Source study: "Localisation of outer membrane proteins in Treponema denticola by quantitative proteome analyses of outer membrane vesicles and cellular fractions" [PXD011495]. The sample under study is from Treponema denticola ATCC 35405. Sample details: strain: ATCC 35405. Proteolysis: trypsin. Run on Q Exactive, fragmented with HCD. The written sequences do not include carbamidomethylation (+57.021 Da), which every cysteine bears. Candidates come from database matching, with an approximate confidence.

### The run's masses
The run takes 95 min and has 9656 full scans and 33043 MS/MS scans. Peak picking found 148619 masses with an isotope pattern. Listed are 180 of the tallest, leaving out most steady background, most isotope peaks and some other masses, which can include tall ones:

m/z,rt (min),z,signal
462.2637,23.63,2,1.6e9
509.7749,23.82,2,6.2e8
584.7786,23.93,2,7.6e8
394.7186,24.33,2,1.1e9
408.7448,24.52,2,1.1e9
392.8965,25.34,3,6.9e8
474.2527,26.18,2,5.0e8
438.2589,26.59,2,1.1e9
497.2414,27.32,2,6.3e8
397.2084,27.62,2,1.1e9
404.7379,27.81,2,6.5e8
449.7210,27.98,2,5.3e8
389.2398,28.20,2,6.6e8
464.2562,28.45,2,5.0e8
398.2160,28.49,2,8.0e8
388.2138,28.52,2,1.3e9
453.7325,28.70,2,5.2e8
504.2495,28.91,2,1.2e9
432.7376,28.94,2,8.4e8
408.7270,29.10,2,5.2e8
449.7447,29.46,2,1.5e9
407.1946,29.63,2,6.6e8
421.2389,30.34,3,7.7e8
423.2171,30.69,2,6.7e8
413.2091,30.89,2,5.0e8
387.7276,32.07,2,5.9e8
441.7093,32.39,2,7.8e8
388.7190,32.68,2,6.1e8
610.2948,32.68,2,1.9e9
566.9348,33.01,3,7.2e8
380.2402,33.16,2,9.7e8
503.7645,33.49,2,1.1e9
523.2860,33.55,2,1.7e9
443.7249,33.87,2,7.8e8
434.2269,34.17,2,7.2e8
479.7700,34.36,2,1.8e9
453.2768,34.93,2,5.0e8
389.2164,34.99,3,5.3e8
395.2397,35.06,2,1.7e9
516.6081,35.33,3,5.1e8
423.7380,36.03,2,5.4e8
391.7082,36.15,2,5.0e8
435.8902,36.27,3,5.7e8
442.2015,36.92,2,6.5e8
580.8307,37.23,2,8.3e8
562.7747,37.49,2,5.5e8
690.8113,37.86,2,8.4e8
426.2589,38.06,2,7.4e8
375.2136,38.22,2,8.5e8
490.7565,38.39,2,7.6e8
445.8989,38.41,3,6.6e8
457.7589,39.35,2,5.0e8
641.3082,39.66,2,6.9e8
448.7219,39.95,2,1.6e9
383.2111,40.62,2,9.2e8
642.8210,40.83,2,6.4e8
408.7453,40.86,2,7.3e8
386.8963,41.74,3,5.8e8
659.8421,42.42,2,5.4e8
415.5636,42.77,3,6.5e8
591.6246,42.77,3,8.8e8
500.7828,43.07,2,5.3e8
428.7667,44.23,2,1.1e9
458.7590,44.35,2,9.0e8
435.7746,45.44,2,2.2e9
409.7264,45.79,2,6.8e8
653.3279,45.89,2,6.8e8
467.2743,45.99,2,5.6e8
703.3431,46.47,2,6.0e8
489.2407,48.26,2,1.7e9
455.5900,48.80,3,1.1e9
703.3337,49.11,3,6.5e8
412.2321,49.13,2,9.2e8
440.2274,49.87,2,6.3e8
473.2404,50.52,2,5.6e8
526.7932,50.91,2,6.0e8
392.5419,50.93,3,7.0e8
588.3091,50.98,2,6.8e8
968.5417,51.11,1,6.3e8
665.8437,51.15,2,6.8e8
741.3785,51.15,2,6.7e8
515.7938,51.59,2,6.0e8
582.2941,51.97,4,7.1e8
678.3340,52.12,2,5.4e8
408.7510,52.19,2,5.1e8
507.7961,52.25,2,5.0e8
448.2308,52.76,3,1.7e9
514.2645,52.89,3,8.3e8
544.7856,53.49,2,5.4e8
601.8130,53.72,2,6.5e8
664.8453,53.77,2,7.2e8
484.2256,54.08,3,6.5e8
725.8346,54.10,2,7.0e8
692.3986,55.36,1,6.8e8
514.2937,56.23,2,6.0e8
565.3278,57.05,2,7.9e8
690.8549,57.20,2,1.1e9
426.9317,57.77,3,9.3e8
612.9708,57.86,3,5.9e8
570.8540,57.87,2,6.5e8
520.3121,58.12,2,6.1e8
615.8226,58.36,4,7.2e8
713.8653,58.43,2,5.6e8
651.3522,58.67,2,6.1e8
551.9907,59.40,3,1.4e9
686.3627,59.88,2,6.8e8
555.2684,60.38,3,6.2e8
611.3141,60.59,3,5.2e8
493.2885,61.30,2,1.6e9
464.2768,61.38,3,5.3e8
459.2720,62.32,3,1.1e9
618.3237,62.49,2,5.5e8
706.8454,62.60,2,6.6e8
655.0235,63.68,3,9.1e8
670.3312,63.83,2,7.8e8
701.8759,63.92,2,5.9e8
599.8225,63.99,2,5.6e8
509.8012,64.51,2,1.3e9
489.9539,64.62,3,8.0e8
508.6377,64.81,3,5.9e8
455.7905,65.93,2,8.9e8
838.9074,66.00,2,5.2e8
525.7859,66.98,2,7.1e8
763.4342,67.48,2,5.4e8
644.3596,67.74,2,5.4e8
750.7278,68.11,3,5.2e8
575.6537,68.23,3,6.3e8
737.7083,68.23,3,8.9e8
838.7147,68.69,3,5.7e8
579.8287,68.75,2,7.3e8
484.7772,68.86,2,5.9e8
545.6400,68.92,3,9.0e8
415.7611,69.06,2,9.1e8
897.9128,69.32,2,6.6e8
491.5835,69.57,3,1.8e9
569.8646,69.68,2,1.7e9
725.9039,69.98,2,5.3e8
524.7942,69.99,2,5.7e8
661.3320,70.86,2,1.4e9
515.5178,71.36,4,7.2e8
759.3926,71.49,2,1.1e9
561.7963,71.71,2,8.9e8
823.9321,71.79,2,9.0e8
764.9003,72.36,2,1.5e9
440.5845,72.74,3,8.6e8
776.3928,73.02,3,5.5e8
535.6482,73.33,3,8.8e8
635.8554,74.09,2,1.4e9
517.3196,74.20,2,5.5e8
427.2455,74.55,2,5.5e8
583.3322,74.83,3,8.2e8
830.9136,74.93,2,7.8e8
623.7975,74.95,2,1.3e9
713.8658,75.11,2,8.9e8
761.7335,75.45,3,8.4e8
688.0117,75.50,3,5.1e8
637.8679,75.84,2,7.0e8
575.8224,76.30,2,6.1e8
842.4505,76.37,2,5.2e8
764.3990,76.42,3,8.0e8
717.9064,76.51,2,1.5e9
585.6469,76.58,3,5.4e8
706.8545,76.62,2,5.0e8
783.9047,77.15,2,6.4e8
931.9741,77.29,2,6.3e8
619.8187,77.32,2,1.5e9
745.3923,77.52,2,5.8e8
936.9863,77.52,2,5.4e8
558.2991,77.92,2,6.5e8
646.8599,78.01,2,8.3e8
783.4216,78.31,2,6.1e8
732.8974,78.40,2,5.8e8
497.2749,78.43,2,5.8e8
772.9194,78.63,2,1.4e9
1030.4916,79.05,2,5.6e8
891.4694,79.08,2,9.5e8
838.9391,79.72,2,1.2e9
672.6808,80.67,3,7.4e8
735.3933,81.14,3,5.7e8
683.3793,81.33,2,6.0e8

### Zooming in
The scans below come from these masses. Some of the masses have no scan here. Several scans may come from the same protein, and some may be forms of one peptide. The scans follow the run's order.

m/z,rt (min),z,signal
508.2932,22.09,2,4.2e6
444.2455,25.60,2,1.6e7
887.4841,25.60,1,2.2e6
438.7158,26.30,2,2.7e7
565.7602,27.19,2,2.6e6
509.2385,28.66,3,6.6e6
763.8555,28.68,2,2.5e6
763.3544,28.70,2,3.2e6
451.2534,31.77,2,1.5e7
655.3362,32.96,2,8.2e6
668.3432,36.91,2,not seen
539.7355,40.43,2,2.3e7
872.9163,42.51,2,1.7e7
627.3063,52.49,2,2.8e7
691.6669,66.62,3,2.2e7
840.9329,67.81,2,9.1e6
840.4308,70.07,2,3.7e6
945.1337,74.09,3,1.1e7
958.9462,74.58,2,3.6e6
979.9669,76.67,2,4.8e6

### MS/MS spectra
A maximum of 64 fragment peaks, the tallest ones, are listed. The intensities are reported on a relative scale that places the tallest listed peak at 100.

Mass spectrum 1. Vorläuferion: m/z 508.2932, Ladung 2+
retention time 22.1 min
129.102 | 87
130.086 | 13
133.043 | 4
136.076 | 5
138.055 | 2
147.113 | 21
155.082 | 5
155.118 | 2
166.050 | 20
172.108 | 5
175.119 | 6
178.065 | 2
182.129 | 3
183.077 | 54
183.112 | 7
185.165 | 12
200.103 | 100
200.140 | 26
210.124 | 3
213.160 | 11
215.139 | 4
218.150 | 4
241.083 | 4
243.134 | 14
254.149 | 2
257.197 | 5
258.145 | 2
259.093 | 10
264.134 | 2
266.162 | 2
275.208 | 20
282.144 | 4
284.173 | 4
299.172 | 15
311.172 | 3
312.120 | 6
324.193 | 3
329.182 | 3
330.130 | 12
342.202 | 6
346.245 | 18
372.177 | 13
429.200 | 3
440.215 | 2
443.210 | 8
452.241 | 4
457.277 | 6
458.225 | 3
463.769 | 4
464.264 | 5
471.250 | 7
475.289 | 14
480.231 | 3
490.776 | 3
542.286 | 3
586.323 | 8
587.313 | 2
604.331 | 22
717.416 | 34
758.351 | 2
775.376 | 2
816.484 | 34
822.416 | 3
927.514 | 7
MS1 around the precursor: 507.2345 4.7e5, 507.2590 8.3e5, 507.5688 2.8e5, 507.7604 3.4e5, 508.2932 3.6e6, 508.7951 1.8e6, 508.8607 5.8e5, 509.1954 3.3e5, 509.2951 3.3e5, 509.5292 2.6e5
Peak assignments: 147.113 -> y1 +K, 275.208 -> y2 +K, 346.245 -> y3 +A, 475.289 -> y4 +E, 604.331 -> y5 +E, 717.416 -> y6 +I, 816.484 -> y7 +V, 200.103 -> b2 +AQ, 299.172 -> b3 +V, 129.102 -> y1-H2O, 130.086 -> y1-NH3, 257.197 -> y2-H2O, 457.277 -> y4-H2O, 586.323 -> y5-H2O, 927.514 -> y8-NH3, 463.769 -> y8-H2O^2, 464.264 -> y8-NH3^2, 183.077 -> b2-NH3, 282.144 -> b3-NH3, 172.108 -> a2, 185.165 -> internal-VI-CO, 200.140 -> internal-AK, 213.160 -> internal-VI, 215.139 -> internal-IE-CO, 241.083 -> internal-EE-H2O, 243.134 -> internal-IE, 259.093 -> internal-EE, 311.172 -> internal-EAK-H2O, 312.120 -> internal-EEA-H2O, 324.193 -> internal-VIE-H2O, 329.182 -> internal-EAK, 330.130 -> internal-EEA, 342.202 -> internal-VIE, 372.177 -> internal-IEE, 458.225 -> internal-EEAK
ID: AQVIEEAKK - 0.99
Source protein: Trans-2-enoyl-CoA reductase [NADH] (fabV, Q73Q47)

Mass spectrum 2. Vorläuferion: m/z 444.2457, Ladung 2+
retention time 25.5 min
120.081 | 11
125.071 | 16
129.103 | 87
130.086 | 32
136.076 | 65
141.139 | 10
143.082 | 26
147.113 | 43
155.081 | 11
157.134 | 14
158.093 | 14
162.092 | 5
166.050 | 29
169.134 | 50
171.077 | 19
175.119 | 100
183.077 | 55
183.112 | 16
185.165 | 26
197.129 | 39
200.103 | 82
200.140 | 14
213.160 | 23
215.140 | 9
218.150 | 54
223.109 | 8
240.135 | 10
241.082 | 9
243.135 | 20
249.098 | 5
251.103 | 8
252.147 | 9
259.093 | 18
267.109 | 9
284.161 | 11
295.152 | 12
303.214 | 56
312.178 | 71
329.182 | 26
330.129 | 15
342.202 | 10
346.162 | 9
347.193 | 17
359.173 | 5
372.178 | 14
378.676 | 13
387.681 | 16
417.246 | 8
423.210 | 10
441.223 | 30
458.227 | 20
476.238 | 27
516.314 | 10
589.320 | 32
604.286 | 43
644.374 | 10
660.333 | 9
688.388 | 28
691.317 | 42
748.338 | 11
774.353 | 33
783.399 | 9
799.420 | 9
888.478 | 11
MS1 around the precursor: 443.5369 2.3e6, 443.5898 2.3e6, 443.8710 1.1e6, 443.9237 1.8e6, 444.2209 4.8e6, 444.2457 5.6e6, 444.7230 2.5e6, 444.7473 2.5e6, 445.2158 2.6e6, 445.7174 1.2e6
Against scan 1, the neutral mass is about 128.10 Da lighter. Shared peaks include scan 1's b2 and y1. Shifted by that mass: scan 1's y3 to 218.150 (y2 here), y4 to 347.193 (y3 here), y5 to 476.238 (y4 here), y6 to 589.320 (y5 here), y7 to 688.388 (y6 here).
Peak assignments: 147.113 -> y1 +K, 218.150 -> y2 +A, 347.193 -> y3 +E, 476.238 -> y4 +E, 589.320 -> y5 +I, 688.388 -> y6 +V, 200.103 -> b2 +AQ, 129.103 -> y1-H2O, 130.086 -> y1-NH3, 200.140 -> y2-H2O, 329.182 -> y3-H2O, 458.227 -> y4-H2O, 799.420 -> y7-NH3, 183.077 -> b2-NH3, 330.129 -> internal-EEA, 342.202 -> internal-VIE, 372.178 -> internal-IEE
ID: AQVIEEAK - 0.99
Source protein: Trans-2-enoyl-CoA reductase [NADH] (fabV, Q73Q47)

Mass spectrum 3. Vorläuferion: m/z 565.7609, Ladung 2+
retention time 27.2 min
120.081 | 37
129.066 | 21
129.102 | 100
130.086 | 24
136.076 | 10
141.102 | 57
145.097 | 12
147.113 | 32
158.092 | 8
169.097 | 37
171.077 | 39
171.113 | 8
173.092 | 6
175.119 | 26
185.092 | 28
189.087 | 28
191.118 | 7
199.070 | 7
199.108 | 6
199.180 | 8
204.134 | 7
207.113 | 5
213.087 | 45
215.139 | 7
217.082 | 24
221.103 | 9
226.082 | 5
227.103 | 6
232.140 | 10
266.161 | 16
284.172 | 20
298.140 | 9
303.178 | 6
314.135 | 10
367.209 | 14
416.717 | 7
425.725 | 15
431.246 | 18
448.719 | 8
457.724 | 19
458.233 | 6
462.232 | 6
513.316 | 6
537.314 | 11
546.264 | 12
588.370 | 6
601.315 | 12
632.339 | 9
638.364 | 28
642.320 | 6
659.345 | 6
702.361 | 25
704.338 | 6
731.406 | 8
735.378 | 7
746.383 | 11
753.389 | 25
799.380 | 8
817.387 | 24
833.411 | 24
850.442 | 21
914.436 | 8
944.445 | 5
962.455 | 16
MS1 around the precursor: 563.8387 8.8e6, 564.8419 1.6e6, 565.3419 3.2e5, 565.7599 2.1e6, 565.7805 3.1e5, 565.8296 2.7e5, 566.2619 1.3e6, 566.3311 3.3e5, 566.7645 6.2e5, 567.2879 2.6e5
Peak assignments: 147.113 -> y1 +K, 284.172 -> y2 +H, 601.315 -> y5 +GIM(ox), 702.361 -> y6 +T, 817.387 -> y7 +D, 914.436 -> y8 +P, 457.724 -> y8^2, 217.082 -> b2 +TD, 314.135 -> b3 +P, 129.102 -> y1-H2O, 130.086 -> y1-NH3, 266.161 -> y2-H2O, 367.209 -> y3-CH4SO, 537.314 -> y5-CH4SO, 638.364 -> y6-CH4SO, 753.389 -> y7-CH4SO, 799.380 -> y7-H2O, 850.442 -> y8-CH4SO, 425.725 -> y8-CH4SO^2, 448.719 -> y8-H2O^2, 199.070 -> b2-H2O, 189.087 -> a2
ID: TDPDTGIM(ox)HK - 0.99
Source protein: Trans-2-enoyl-CoA reductase [NADH] (fabV, Q73Q47)

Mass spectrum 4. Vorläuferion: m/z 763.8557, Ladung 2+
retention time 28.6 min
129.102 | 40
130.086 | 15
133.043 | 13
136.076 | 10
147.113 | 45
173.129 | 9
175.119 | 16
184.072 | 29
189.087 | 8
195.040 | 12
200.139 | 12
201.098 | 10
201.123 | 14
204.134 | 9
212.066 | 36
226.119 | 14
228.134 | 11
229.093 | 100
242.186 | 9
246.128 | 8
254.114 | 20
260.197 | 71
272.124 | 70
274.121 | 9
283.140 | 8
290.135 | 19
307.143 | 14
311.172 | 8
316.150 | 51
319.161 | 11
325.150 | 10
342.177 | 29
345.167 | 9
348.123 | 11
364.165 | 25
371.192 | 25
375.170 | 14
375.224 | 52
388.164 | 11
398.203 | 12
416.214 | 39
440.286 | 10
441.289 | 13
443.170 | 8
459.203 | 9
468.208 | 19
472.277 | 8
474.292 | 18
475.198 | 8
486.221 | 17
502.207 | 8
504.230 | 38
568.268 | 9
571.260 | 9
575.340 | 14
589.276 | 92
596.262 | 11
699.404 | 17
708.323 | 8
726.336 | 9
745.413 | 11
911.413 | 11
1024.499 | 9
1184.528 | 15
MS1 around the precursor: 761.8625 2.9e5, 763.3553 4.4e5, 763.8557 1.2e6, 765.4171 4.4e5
Peak assignments: 147.113 -> y1 +K, 307.143 -> y2 +C, 364.165 -> y3 +G, 589.276 -> y5 +PQ, 726.336 -> y6 +H, 911.413 -> y8 +NA, 1024.499 -> y9 +L, 1184.528 -> y10 +C, 229.093 -> b2 +NN, 342.177 -> b3 +I, 502.207 -> b4 +C, 129.102 -> y1-H2O, 130.086 -> y1-NH3, 475.198 -> y4-NH3, 212.066 -> b2-NH3, 325.150 -> b3-NH3, 201.098 -> a2, 283.140 -> internal-PQG, 388.164 -> internal-NIC, 443.170 -> internal-PQGC, 459.203 -> internal-CLNA, 133.043 -> Imm-C(cam)
ID: NNICLNAHPQGCK with an M+1 precursor - 0.99
Source protein: Trans-2-enoyl-CoA reductase [NADH] (fabV, Q73Q47)

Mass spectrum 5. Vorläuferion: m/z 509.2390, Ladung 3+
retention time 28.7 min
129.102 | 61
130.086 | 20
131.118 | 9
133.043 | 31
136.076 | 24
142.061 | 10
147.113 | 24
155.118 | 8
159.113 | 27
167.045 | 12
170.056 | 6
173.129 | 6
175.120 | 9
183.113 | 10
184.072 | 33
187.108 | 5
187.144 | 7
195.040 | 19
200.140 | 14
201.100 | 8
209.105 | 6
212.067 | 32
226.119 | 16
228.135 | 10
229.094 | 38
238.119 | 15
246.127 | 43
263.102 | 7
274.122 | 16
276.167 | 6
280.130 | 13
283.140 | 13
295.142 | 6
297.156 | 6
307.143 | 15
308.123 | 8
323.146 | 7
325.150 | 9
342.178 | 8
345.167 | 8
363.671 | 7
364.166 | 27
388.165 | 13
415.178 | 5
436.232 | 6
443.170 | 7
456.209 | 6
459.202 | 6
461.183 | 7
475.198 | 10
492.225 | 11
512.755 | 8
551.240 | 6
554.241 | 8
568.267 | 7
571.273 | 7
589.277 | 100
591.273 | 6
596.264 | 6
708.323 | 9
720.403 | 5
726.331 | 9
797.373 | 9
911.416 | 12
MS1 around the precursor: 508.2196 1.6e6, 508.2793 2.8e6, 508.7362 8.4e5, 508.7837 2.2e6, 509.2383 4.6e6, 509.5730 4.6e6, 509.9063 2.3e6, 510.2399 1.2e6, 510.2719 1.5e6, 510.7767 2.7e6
Peak assignments: 147.113 -> y1 +K, 307.143 -> y2 +C, 364.166 -> y3 +G, 492.225 -> y4 +Q, 589.277 -> y5 +P, 295.142 -> y5^2, 726.331 -> y6 +H, 363.671 -> y6^2, 797.373 -> y7 +A, 911.416 -> y8 +N, 456.209 -> y8^2, 512.755 -> y9^2 +L, 229.094 -> b2 +NN, 342.178 -> b3 +I, 129.102 -> y1-H2O, 130.086 -> y1-NH3, 475.198 -> y4-NH3, 212.067 -> b2-NH3, 325.150 -> b3-NH3, 201.100 -> a2, 283.140 -> internal-PQG, 323.146 -> internal-NAH, 388.165 -> internal-NIC, 436.232 -> internal-LNAH, 443.170 -> internal-PQGC, 459.202 -> internal-CLNA, 133.043 -> Imm-C(cam)
ID: NNICLNAHPQGCK - 0.99
Source protein: Trans-2-enoyl-CoA reductase [NADH] (fabV, Q73Q47)

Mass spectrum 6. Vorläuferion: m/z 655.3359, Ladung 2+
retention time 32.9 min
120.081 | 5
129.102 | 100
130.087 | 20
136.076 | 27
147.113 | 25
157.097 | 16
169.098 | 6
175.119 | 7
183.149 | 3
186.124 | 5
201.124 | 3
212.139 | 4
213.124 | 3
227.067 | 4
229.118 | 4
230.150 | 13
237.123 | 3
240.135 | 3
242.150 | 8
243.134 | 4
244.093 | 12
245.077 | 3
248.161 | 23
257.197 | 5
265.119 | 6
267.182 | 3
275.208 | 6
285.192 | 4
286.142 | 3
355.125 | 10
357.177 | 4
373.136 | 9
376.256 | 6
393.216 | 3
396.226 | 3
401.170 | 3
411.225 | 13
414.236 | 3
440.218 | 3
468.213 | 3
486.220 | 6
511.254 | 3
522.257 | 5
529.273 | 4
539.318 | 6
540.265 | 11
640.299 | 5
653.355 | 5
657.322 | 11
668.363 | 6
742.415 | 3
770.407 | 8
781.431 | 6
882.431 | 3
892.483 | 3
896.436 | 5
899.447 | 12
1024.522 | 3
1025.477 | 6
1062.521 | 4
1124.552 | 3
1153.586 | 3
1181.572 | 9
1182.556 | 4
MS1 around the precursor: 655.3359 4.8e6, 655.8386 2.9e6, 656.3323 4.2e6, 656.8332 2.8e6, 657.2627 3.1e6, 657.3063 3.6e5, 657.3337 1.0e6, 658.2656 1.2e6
Peak assignments: 147.113 -> y1 +K, 248.161 -> y2 +T, 411.225 -> y3 +Y, 540.265 -> y4 +E, 653.355 -> y5 +I, 896.436 -> y7 +DQ, 1025.477 -> y8 +E, 1124.552 -> y9 +V, 1181.572 -> y10 +G, 186.124 -> b2 +KG, 285.192 -> b3 +V, 414.236 -> b4 +E, 657.322 -> b6 +DQ, 770.407 -> b7 +I, 899.447 -> b8 +E, 1062.521 -> b9 +Y, 129.102 -> y1-H2O, 130.087 -> y1-NH3, 230.150 -> y2-H2O, 393.216 -> y3-H2O, 522.257 -> y4-H2O, 169.098 -> b2-NH3, 267.182 -> b3-H2O, 396.226 -> b4-H2O, 511.254 -> b5-H2O, 640.299 -> b6-NH3, 882.431 -> b8-NH3, 257.197 -> a3, 742.415 -> a7, 157.097 -> internal-GV, 201.124 -> internal-VE-CO, 227.067 -> internal-ED-H2O, 229.118 -> internal-VE, 237.123 -> internal-YT-CO, 242.150 -> internal-QI, 243.134 -> internal-IE, 244.093 -> internal-DQ, 245.077 -> internal-ED, 265.119 -> internal-YT, 286.142 -> internal-GVE, 355.125 -> internal-EDQ-H2O, 357.177 -> internal-DQI, 373.136 -> internal-EDQ, 401.170 -> internal-GVED, 486.220 -> internal-EDQI, 136.076 -> Imm-Y
ID: KGVEDQIEYTK - 0.99
Source protein: Trans-2-enoyl-CoA reductase [NADH] (fabV, Q73Q47)

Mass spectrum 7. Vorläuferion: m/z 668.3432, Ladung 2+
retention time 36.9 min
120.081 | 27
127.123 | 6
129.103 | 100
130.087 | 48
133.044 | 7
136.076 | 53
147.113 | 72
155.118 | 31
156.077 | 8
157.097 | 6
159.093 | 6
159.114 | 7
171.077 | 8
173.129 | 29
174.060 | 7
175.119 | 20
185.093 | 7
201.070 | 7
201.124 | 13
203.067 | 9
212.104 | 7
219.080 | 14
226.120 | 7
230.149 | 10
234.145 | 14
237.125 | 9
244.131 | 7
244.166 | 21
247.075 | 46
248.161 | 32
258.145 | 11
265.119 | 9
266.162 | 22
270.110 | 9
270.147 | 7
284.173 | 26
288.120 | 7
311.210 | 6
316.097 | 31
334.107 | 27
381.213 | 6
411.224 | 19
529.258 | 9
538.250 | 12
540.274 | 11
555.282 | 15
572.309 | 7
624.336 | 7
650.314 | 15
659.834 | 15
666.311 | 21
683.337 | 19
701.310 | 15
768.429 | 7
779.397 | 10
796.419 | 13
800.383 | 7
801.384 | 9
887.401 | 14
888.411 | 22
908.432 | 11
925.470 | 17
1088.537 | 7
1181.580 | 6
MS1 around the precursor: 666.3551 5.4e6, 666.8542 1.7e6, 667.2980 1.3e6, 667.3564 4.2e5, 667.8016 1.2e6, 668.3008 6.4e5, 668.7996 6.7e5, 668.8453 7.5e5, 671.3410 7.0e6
Compared with scan 6, the neutral mass is about 26.01 Da heavier. The peaks in common include scan 6's y1, y2, y3, y4 and y10. Shifted by that mass: scan 6's b3 to 311.210, b6 to 683.337, b7 to 796.419, b8 to 925.470, b9 to 1088.537.
Peak assignments: 147.113 -> y1 +K, 248.161 -> y2 +T, 411.224 -> y3 +Y, 540.274 -> y4 +E, 1181.580 -> y10, 155.118 -> b1 +(+26)-K, 311.210 -> b3 +GV, 555.282 -> b5 +ED, 683.337 -> b6 +Q, 796.419 -> b7 +I, 925.470 -> b8 +E, 1088.537 -> b9 +Y, 129.103 -> y1-H2O, 130.087 -> y1-NH3, 230.149 -> y2-H2O, 538.250 -> b5-NH3, 666.311 -> b6-NH3, 779.397 -> b7-NH3, 908.432 -> b8-NH3, 127.123 -> a1, 768.429 -> a7, 659.834 -> precursor-NH3^2, 157.097 -> internal-GV, 237.125 -> internal-YT-CO, 265.119 -> internal-YT, 136.076 -> Imm-Y
ID: (+26)-KGVEDQIEYTK - 0.85
Source protein: Trans-2-enoyl-CoA reductase [NADH] (fabV, Q73Q47)

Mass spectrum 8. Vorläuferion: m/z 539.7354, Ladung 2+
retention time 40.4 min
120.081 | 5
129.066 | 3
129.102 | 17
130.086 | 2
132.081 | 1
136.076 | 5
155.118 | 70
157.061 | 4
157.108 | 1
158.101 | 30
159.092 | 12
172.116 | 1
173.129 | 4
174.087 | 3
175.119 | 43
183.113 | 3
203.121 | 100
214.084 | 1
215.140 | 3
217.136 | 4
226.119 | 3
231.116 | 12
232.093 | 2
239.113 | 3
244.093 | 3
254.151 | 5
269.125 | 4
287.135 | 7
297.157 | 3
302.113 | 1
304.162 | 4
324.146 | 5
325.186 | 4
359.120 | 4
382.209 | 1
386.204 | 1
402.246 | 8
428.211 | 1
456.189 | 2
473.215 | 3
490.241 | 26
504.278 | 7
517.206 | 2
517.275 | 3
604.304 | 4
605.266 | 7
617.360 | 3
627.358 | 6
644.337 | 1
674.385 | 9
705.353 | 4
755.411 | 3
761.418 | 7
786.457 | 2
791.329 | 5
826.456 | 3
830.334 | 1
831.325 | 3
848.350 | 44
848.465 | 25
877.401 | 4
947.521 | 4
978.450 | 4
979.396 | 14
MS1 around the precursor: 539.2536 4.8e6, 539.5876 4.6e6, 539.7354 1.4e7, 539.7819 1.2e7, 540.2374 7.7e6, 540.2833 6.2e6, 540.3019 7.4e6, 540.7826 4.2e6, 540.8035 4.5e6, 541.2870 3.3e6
Peak assignments: 175.119 -> y1 +R, 304.162 -> y2 +E, 490.241 -> y3 +W, 605.266 -> y4 +D, 791.329 -> y6 +GE, 848.350 -> y7 +G, 979.396 -> y8 +M, 231.116 -> b2 +VM, 157.108 -> y1-H2O, 287.135 -> y2-NH3, 473.215 -> y3-NH3, 831.325 -> y7-NH3, 456.189 -> b5-H2O, 203.121 -> a2, 244.093 -> internal-GGE, 302.113 -> internal-DW, 359.120 -> internal-GGED, 159.092 -> Imm-W
ID: VMGGEDWER - 0.99
Source protein: Trans-2-enoyl-CoA reductase [NADH] (fabV, Q73Q47)

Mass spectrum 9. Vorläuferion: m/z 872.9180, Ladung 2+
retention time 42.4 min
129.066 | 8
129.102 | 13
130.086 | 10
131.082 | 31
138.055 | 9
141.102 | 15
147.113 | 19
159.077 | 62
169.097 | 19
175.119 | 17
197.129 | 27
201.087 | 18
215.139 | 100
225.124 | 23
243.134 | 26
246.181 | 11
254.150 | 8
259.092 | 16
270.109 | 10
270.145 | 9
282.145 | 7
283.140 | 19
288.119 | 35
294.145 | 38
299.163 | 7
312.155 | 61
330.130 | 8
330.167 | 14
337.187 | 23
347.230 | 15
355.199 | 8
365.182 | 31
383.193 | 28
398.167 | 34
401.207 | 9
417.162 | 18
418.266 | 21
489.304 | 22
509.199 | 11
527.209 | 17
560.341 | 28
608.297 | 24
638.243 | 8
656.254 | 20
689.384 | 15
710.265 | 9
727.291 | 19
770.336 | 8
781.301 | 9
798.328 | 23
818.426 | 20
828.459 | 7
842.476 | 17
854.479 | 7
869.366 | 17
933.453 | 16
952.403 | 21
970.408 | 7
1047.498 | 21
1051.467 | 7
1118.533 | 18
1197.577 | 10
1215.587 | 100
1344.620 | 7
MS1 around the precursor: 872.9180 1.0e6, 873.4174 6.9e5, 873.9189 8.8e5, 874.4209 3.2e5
Peak assignments: 147.113 -> y1 +K, 246.181 -> y2 +V, 347.230 -> y3 +T, 418.266 -> y4 +A, 489.304 -> y5 +A, 560.341 -> y6 +A, 689.384 -> y7 +E, 818.426 -> y8 +E, 933.453 -> y9 +D, 1047.498 -> y10 +N, 1118.533 -> y11 +A, 1215.587 -> y12 +P, 608.297 -> y12^2, 1344.620 -> y13 +E, 243.134 -> b2 +EI, 330.167 -> b3 +S, 401.207 -> b4 +A, 129.102 -> y1-H2O, 130.086 -> y1-NH3, 1197.577 -> y12-H2O, 225.124 -> b2-H2O, 312.155 -> b3-H2O, 383.193 -> b4-H2O, 215.139 -> a2, 131.082 -> internal-SA-CO, 141.102 -> internal-PA-CO, 159.077 -> internal-SA, 169.097 -> internal-PA, 201.087 -> internal-AE, 259.092 -> internal-EE, 270.109 -> internal-SAE-H2O, 283.140 -> internal-PAN, 288.119 -> internal-SAE, 330.130 -> internal-EEA, 398.167 -> internal-PAND, 527.209 -> internal-PANDE, 656.254 -> internal-PANDEE
ID: EISAEPANDEEAAATVK - 0.99
Source protein: Trans-2-enoyl-CoA reductase [NADH] (fabV, Q73Q47)

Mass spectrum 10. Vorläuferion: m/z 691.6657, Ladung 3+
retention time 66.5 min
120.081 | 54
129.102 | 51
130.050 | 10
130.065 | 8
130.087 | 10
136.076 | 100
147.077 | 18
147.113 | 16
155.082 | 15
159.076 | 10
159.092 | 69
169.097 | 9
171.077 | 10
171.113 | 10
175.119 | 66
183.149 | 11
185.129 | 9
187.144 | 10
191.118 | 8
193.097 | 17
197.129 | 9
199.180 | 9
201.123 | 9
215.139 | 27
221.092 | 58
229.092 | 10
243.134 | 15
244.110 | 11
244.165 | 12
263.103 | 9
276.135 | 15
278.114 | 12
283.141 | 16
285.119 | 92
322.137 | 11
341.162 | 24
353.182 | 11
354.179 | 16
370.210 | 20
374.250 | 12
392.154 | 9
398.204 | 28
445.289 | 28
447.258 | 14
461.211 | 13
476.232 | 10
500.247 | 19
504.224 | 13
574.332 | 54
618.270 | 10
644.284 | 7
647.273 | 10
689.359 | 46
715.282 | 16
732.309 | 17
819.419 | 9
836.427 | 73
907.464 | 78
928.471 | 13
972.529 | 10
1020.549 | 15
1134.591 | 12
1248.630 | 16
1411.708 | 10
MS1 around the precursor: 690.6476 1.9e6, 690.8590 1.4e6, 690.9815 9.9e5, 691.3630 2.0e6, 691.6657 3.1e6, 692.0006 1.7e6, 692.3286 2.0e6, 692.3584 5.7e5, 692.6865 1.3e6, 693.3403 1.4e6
Peak assignments: 175.119 -> y1 +R, 374.250 -> y3 +AK, 445.289 -> y4 +A, 574.332 -> y5 +E, 689.359 -> y6 +D, 836.427 -> y7 +F, 907.464 -> y8 +A, 1020.549 -> y9 +L, 1134.591 -> y10 +N, 1248.630 -> y11 +N, 1411.708 -> y12 +Y, 221.092 -> b2 +YG, 322.137 -> b3 +T, 644.284 -> b6-H2O, 193.097 -> a2, 155.082 -> internal-PG, 159.076 -> internal-GT, 185.129 -> internal-LA, 229.092 -> internal-NN, 244.110 -> internal-GW, 263.103 -> internal-FD, 278.114 -> internal-YN, 341.162 -> internal-PGW, 392.154 -> internal-YNN, 504.224 -> internal-PGWY, 618.270 -> internal-PGWYN, 732.309 -> internal-PGWYNN, 120.081 -> Imm-F, 136.076 -> Imm-Y, 159.092 -> Imm-W
ID: YGTPGWYNNLAFDEAAKR - 0.99
Source protein: Trans-2-enoyl-CoA reductase [NADH] (fabV, Q73Q47)

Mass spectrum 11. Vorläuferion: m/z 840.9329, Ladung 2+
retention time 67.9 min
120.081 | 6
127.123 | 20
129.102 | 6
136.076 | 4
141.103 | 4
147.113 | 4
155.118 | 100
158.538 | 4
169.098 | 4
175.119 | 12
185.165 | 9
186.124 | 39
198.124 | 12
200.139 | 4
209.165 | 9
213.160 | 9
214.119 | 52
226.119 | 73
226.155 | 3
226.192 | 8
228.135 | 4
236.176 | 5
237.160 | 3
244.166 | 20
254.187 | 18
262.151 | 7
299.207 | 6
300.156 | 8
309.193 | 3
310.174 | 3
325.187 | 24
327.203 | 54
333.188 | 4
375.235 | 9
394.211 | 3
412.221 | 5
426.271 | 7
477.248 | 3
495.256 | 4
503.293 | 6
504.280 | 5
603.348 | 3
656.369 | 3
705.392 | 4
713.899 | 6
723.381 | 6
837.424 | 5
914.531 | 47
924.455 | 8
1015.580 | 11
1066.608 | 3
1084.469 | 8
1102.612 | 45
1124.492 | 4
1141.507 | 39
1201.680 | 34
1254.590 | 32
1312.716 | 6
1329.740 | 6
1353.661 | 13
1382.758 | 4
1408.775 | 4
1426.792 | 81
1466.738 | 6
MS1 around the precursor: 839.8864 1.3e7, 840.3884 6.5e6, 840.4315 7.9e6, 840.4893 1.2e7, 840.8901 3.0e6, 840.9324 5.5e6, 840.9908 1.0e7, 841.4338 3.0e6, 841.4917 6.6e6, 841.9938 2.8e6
Peak assignments: 175.119 -> y1 +R, 262.151 -> y2 +S, 333.188 -> y3 +A, 503.293 -> y5 +GL, 723.381 -> y7 +GY, 837.424 -> y8 +N, 924.455 -> y9 +S, 1141.507 -> y11 +GC, 1254.590 -> y12 +L, 1353.661 -> y13 +V, 1466.738 -> y14 +L, 214.119 -> b2 +NV, 327.203 -> b3 +L, 426.271 -> b4 +V, 309.193 -> b3-H2O, 310.174 -> b3-NH3, 186.124 -> a2, 299.207 -> a3, 136.076 -> Imm-Y
ID: NVLVLGCSNGYGLASR with an M+1 precursor - 0.99
Source protein: Trans-2-enoyl-CoA reductase [NADH] (fabV, Q73Q47)

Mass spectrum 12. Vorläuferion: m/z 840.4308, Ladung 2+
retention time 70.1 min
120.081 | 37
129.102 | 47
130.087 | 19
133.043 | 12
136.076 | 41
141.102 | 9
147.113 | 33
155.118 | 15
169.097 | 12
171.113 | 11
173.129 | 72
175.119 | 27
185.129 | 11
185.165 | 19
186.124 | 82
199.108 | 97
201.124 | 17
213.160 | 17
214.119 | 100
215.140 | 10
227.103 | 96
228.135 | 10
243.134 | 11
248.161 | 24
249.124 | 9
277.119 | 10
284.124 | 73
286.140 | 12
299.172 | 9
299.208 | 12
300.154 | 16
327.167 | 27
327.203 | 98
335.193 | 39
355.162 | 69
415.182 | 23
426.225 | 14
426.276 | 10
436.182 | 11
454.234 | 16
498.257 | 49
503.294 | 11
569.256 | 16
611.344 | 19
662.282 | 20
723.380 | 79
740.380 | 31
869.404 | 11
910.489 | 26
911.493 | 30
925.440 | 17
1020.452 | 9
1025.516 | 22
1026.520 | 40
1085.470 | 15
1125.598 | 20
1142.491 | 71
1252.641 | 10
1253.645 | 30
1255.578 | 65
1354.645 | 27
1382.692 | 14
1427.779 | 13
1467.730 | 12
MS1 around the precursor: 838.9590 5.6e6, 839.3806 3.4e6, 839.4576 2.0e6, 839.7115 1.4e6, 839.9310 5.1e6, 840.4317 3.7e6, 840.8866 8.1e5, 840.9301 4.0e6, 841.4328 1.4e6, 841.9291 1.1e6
Peak assignments: 175.119 -> y1 +R, 503.294 -> y5, 723.380 -> y7 +GY, 214.119 -> b2 +NV, 327.203 -> b3 +L, 426.276 -> b4 +V, 186.124 -> a2, 299.208 -> a3, 133.043 -> Imm-C(cam), 136.076 -> Imm-Y
ID: NVLVLGCSNGYGLASR - 0.60
Source protein: Trans-2-enoyl-CoA reductase [NADH] (fabV, Q73Q47), if the peptide is right

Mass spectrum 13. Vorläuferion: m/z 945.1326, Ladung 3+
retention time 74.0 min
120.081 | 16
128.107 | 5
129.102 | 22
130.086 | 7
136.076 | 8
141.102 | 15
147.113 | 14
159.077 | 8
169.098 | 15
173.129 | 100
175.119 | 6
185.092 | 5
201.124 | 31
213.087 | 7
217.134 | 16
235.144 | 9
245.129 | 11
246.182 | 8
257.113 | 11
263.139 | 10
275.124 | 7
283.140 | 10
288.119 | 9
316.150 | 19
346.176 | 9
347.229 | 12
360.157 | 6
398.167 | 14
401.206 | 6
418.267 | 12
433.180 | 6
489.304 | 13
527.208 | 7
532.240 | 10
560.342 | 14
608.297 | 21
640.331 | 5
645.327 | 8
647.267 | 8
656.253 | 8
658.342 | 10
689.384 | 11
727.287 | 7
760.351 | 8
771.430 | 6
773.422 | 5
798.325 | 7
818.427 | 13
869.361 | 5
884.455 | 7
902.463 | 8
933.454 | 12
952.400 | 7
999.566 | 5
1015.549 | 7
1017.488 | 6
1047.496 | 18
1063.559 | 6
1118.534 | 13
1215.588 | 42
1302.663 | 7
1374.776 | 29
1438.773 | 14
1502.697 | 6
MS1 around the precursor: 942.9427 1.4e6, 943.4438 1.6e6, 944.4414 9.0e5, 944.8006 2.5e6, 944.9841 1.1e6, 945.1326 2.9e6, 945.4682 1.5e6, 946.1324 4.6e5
Peak assignments: 147.113 -> y1 +K, 246.182 -> y2 +V, 347.229 -> y3 +T, 418.267 -> y4 +A, 489.304 -> y5 +A, 560.342 -> y6 +A, 689.384 -> y7 +E, 818.427 -> y8 +E, 933.454 -> y9 +D, 1047.496 -> y10 +N, 1118.534 -> y11 +A, 1215.588 -> y12 +P, 608.297 -> y12^2, 1502.697 -> y15 +SAE, 201.124 -> b2 +TV, 316.150 -> b3 +D, 129.102 -> y1-H2O, 130.086 -> y1-NH3, 401.206 -> y8-NH3^2, 173.129 -> a2, 141.102 -> internal-PA-CO, 159.077 -> internal-TG, 169.098 -> internal-PA, 185.092 -> internal-DP-CO, 213.087 -> internal-DP, 217.134 -> internal-PF-CO, 245.129 -> internal-PF, 283.140 -> internal-PAN, 288.119 -> internal-TGE, 346.176 -> internal-PFT, 360.157 -> internal-DPF, 398.167 -> internal-PAND, 527.208 -> internal-PANDE, 532.240 -> internal-PFTGE, 645.327 -> internal-PFTGEL, 656.253 -> internal-PANDEE, 120.081 -> Imm-F
ID: TVDPFTGELKEISAEPANDEEAAATVK with an M+1 precursor - 0.99
Source protein: Trans-2-enoyl-CoA reductase [NADH] (fabV, Q73Q47)

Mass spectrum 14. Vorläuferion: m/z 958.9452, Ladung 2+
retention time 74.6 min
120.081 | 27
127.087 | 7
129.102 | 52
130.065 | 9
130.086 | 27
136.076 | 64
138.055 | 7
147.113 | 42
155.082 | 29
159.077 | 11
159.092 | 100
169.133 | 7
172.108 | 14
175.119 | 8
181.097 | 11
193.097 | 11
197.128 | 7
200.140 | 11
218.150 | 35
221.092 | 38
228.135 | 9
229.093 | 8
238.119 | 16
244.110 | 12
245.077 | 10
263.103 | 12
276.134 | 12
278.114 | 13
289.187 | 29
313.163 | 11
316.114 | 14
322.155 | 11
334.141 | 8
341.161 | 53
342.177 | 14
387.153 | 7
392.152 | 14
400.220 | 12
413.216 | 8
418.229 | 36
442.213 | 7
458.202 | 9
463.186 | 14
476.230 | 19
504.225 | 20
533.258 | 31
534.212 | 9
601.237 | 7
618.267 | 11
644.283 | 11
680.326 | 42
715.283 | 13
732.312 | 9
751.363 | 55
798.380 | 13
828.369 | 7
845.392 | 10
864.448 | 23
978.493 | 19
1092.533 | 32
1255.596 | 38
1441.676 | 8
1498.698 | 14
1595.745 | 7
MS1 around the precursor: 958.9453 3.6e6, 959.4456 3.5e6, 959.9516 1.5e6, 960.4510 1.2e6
Relative to scan 10, the neutral mass is about 156.10 Da lighter. The peaks in common include scan 10's b2. Moved by the same mass: scan 10's y3 to 218.150 (y2 here), y4 to 289.187 (y3 here), y5 to 418.229 (y4 here), y6 to 533.258 (y5 here), y7 to 680.326 (y6 here).
Peak assignments: 147.113 -> y1 +K, 218.150 -> y2 +A, 289.187 -> y3 +A, 418.229 -> y4 +E, 533.258 -> y5 +D, 680.326 -> y6 +F, 751.363 -> y7 +A, 864.448 -> y8 +L, 978.493 -> y9 +N, 1092.533 -> y10 +N, 1255.596 -> y11 +Y, 1441.676 -> y12 +W, 1498.698 -> y13 +G, 1595.745 -> y14 +P, 798.380 -> y14^2, 221.092 -> b2 +YG, 129.102 -> y1-H2O, 130.086 -> y1-NH3, 200.140 -> y2-H2O, 400.220 -> y4-H2O, 458.202 -> b5-H2O, 644.283 -> b6-H2O, 193.097 -> a2, 127.087 -> internal-PG-CO, 155.082 -> internal-PG, 159.077 -> internal-GT, 228.135 -> internal-NL, 229.093 -> internal-NN, 244.110 -> internal-GW, 245.077 -> internal-DE, 263.103 -> internal-FD, 278.114 -> internal-YN, 316.114 -> internal-DEA, 334.141 -> internal-AFD, 341.161 -> internal-PGW, 342.177 -> internal-NNL, 387.153 -> internal-DEAA, 413.216 -> internal-NNLA, 442.213 -> internal-TPGW, 463.186 -> internal-AFDE, 504.225 -> internal-PGWY, 618.267 -> internal-PGWYN, 732.312 -> internal-PGWYNN, 120.081 -> Imm-F, 136.076 -> Imm-Y, 159.092 -> Imm-W
ID: YGTPGWYNNLAFDEAAK - 0.99
Source protein: Trans-2-enoyl-CoA reductase [NADH] (fabV, Q73Q47)

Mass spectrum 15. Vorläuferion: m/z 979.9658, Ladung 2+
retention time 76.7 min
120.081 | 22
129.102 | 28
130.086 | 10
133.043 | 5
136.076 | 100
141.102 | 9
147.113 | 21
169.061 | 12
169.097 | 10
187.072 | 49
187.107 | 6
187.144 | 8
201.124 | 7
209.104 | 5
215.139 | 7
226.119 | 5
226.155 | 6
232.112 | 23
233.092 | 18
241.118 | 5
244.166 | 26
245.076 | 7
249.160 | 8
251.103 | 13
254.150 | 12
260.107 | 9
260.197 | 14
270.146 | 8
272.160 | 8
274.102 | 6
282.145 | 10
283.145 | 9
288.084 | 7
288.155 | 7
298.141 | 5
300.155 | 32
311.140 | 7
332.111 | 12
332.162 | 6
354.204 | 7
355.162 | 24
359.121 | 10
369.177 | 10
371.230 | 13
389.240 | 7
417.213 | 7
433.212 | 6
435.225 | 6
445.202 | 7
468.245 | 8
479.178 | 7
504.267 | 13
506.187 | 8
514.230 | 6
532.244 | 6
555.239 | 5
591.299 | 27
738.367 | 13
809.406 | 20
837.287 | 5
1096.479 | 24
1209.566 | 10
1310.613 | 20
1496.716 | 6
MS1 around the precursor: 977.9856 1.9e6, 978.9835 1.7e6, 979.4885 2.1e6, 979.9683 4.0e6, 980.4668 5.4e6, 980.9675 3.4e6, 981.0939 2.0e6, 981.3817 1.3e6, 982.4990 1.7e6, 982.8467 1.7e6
Peak assignments: 147.113 -> y1 +K, 260.197 -> y2 +I, 389.240 -> y3 +E, 504.267 -> y4 +D, 591.299 -> y5 +S, 738.367 -> y6 +F, 809.406 -> y7 +A, 1096.479 -> y10 +DGD, 1209.566 -> y11 +I, 1310.613 -> y12 +T, 1496.716 -> y14 +SV, 187.072 -> b2 +EG, 300.155 -> b3 +L, 129.102 -> y1-H2O, 130.086 -> y1-NH3, 371.230 -> y3-H2O, 169.061 -> b2-H2O, 282.145 -> b3-H2O, 532.244 -> b5-H2O, 272.160 -> a3, 169.097 -> internal-SV-H2O, 187.107 -> internal-SV, 187.144 -> internal-TI-CO, 201.124 -> internal-VT, 215.139 -> internal-TI, 233.092 -> internal-YS-H2O, 245.076 -> internal-DE, 251.103 -> internal-YS, 270.146 -> internal-SVT-H2O, 288.084 -> internal-DGD, 288.155 -> internal-SVT, 332.111 -> internal-SDE, 359.121 -> internal-DGDA, 479.178 -> internal-FSDE, 120.081 -> Imm-F, 136.076 -> Imm-Y
ID: EGLYSVTIDGDAFSDEIK - 0.99
Source protein: Trans-2-enoyl-CoA reductase [NADH] (fabV, Q73Q47)

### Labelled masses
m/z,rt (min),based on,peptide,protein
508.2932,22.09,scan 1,AQVIEEAKK,fabV
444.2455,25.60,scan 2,AQVIEEAK,fabV
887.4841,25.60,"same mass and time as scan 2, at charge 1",AQVIEEAK,fabV
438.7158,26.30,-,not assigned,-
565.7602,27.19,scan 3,TDPDTGIM(ox)HK,fabV
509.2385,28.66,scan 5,NNICLNAHPQGCK,fabV
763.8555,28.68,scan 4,NNICLNAHPQGCK with an M+1 precursor,fabV
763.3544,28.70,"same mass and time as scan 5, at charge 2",NNICLNAHPQGCK,fabV
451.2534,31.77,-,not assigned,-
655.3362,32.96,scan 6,KGVEDQIEYTK,fabV
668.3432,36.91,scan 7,(+26)-KGVEDQIEYTK,fabV
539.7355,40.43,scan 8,VMGGEDWER,fabV
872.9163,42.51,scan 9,EISAEPANDEEAAATVK,fabV
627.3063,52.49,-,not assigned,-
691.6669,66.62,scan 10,YGTPGWYNNLAFDEAAKR,fabV
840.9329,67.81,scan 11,NVLVLGCSNGYGLASR with an M+1 precursor,fabV
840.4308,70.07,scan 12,NVLVLGCSNGYGLASR (uncertain),"fabV, if the peptide is right"
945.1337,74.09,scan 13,TVDPFTGELKEISAEPANDEEAAATVK with an M+1 precursor,fabV
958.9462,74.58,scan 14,YGTPGWYNNLAFDEAAK,fabV
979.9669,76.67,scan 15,EGLYSVTIDGDAFSDEIK,fabV

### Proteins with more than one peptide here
- Scans 1, 2, 3, 4, 5, 6, 7, 8, 9, 10, 11, 13, 14 and 15: 12 peptides of Trans-2-enoyl-CoA reductase [NADH] (fabV, Q73Q47). These scans cover residues 9-32, 48-63, 88-132, 150-159 and 173-208 of its 397 residues. Scan 12 may belong here too.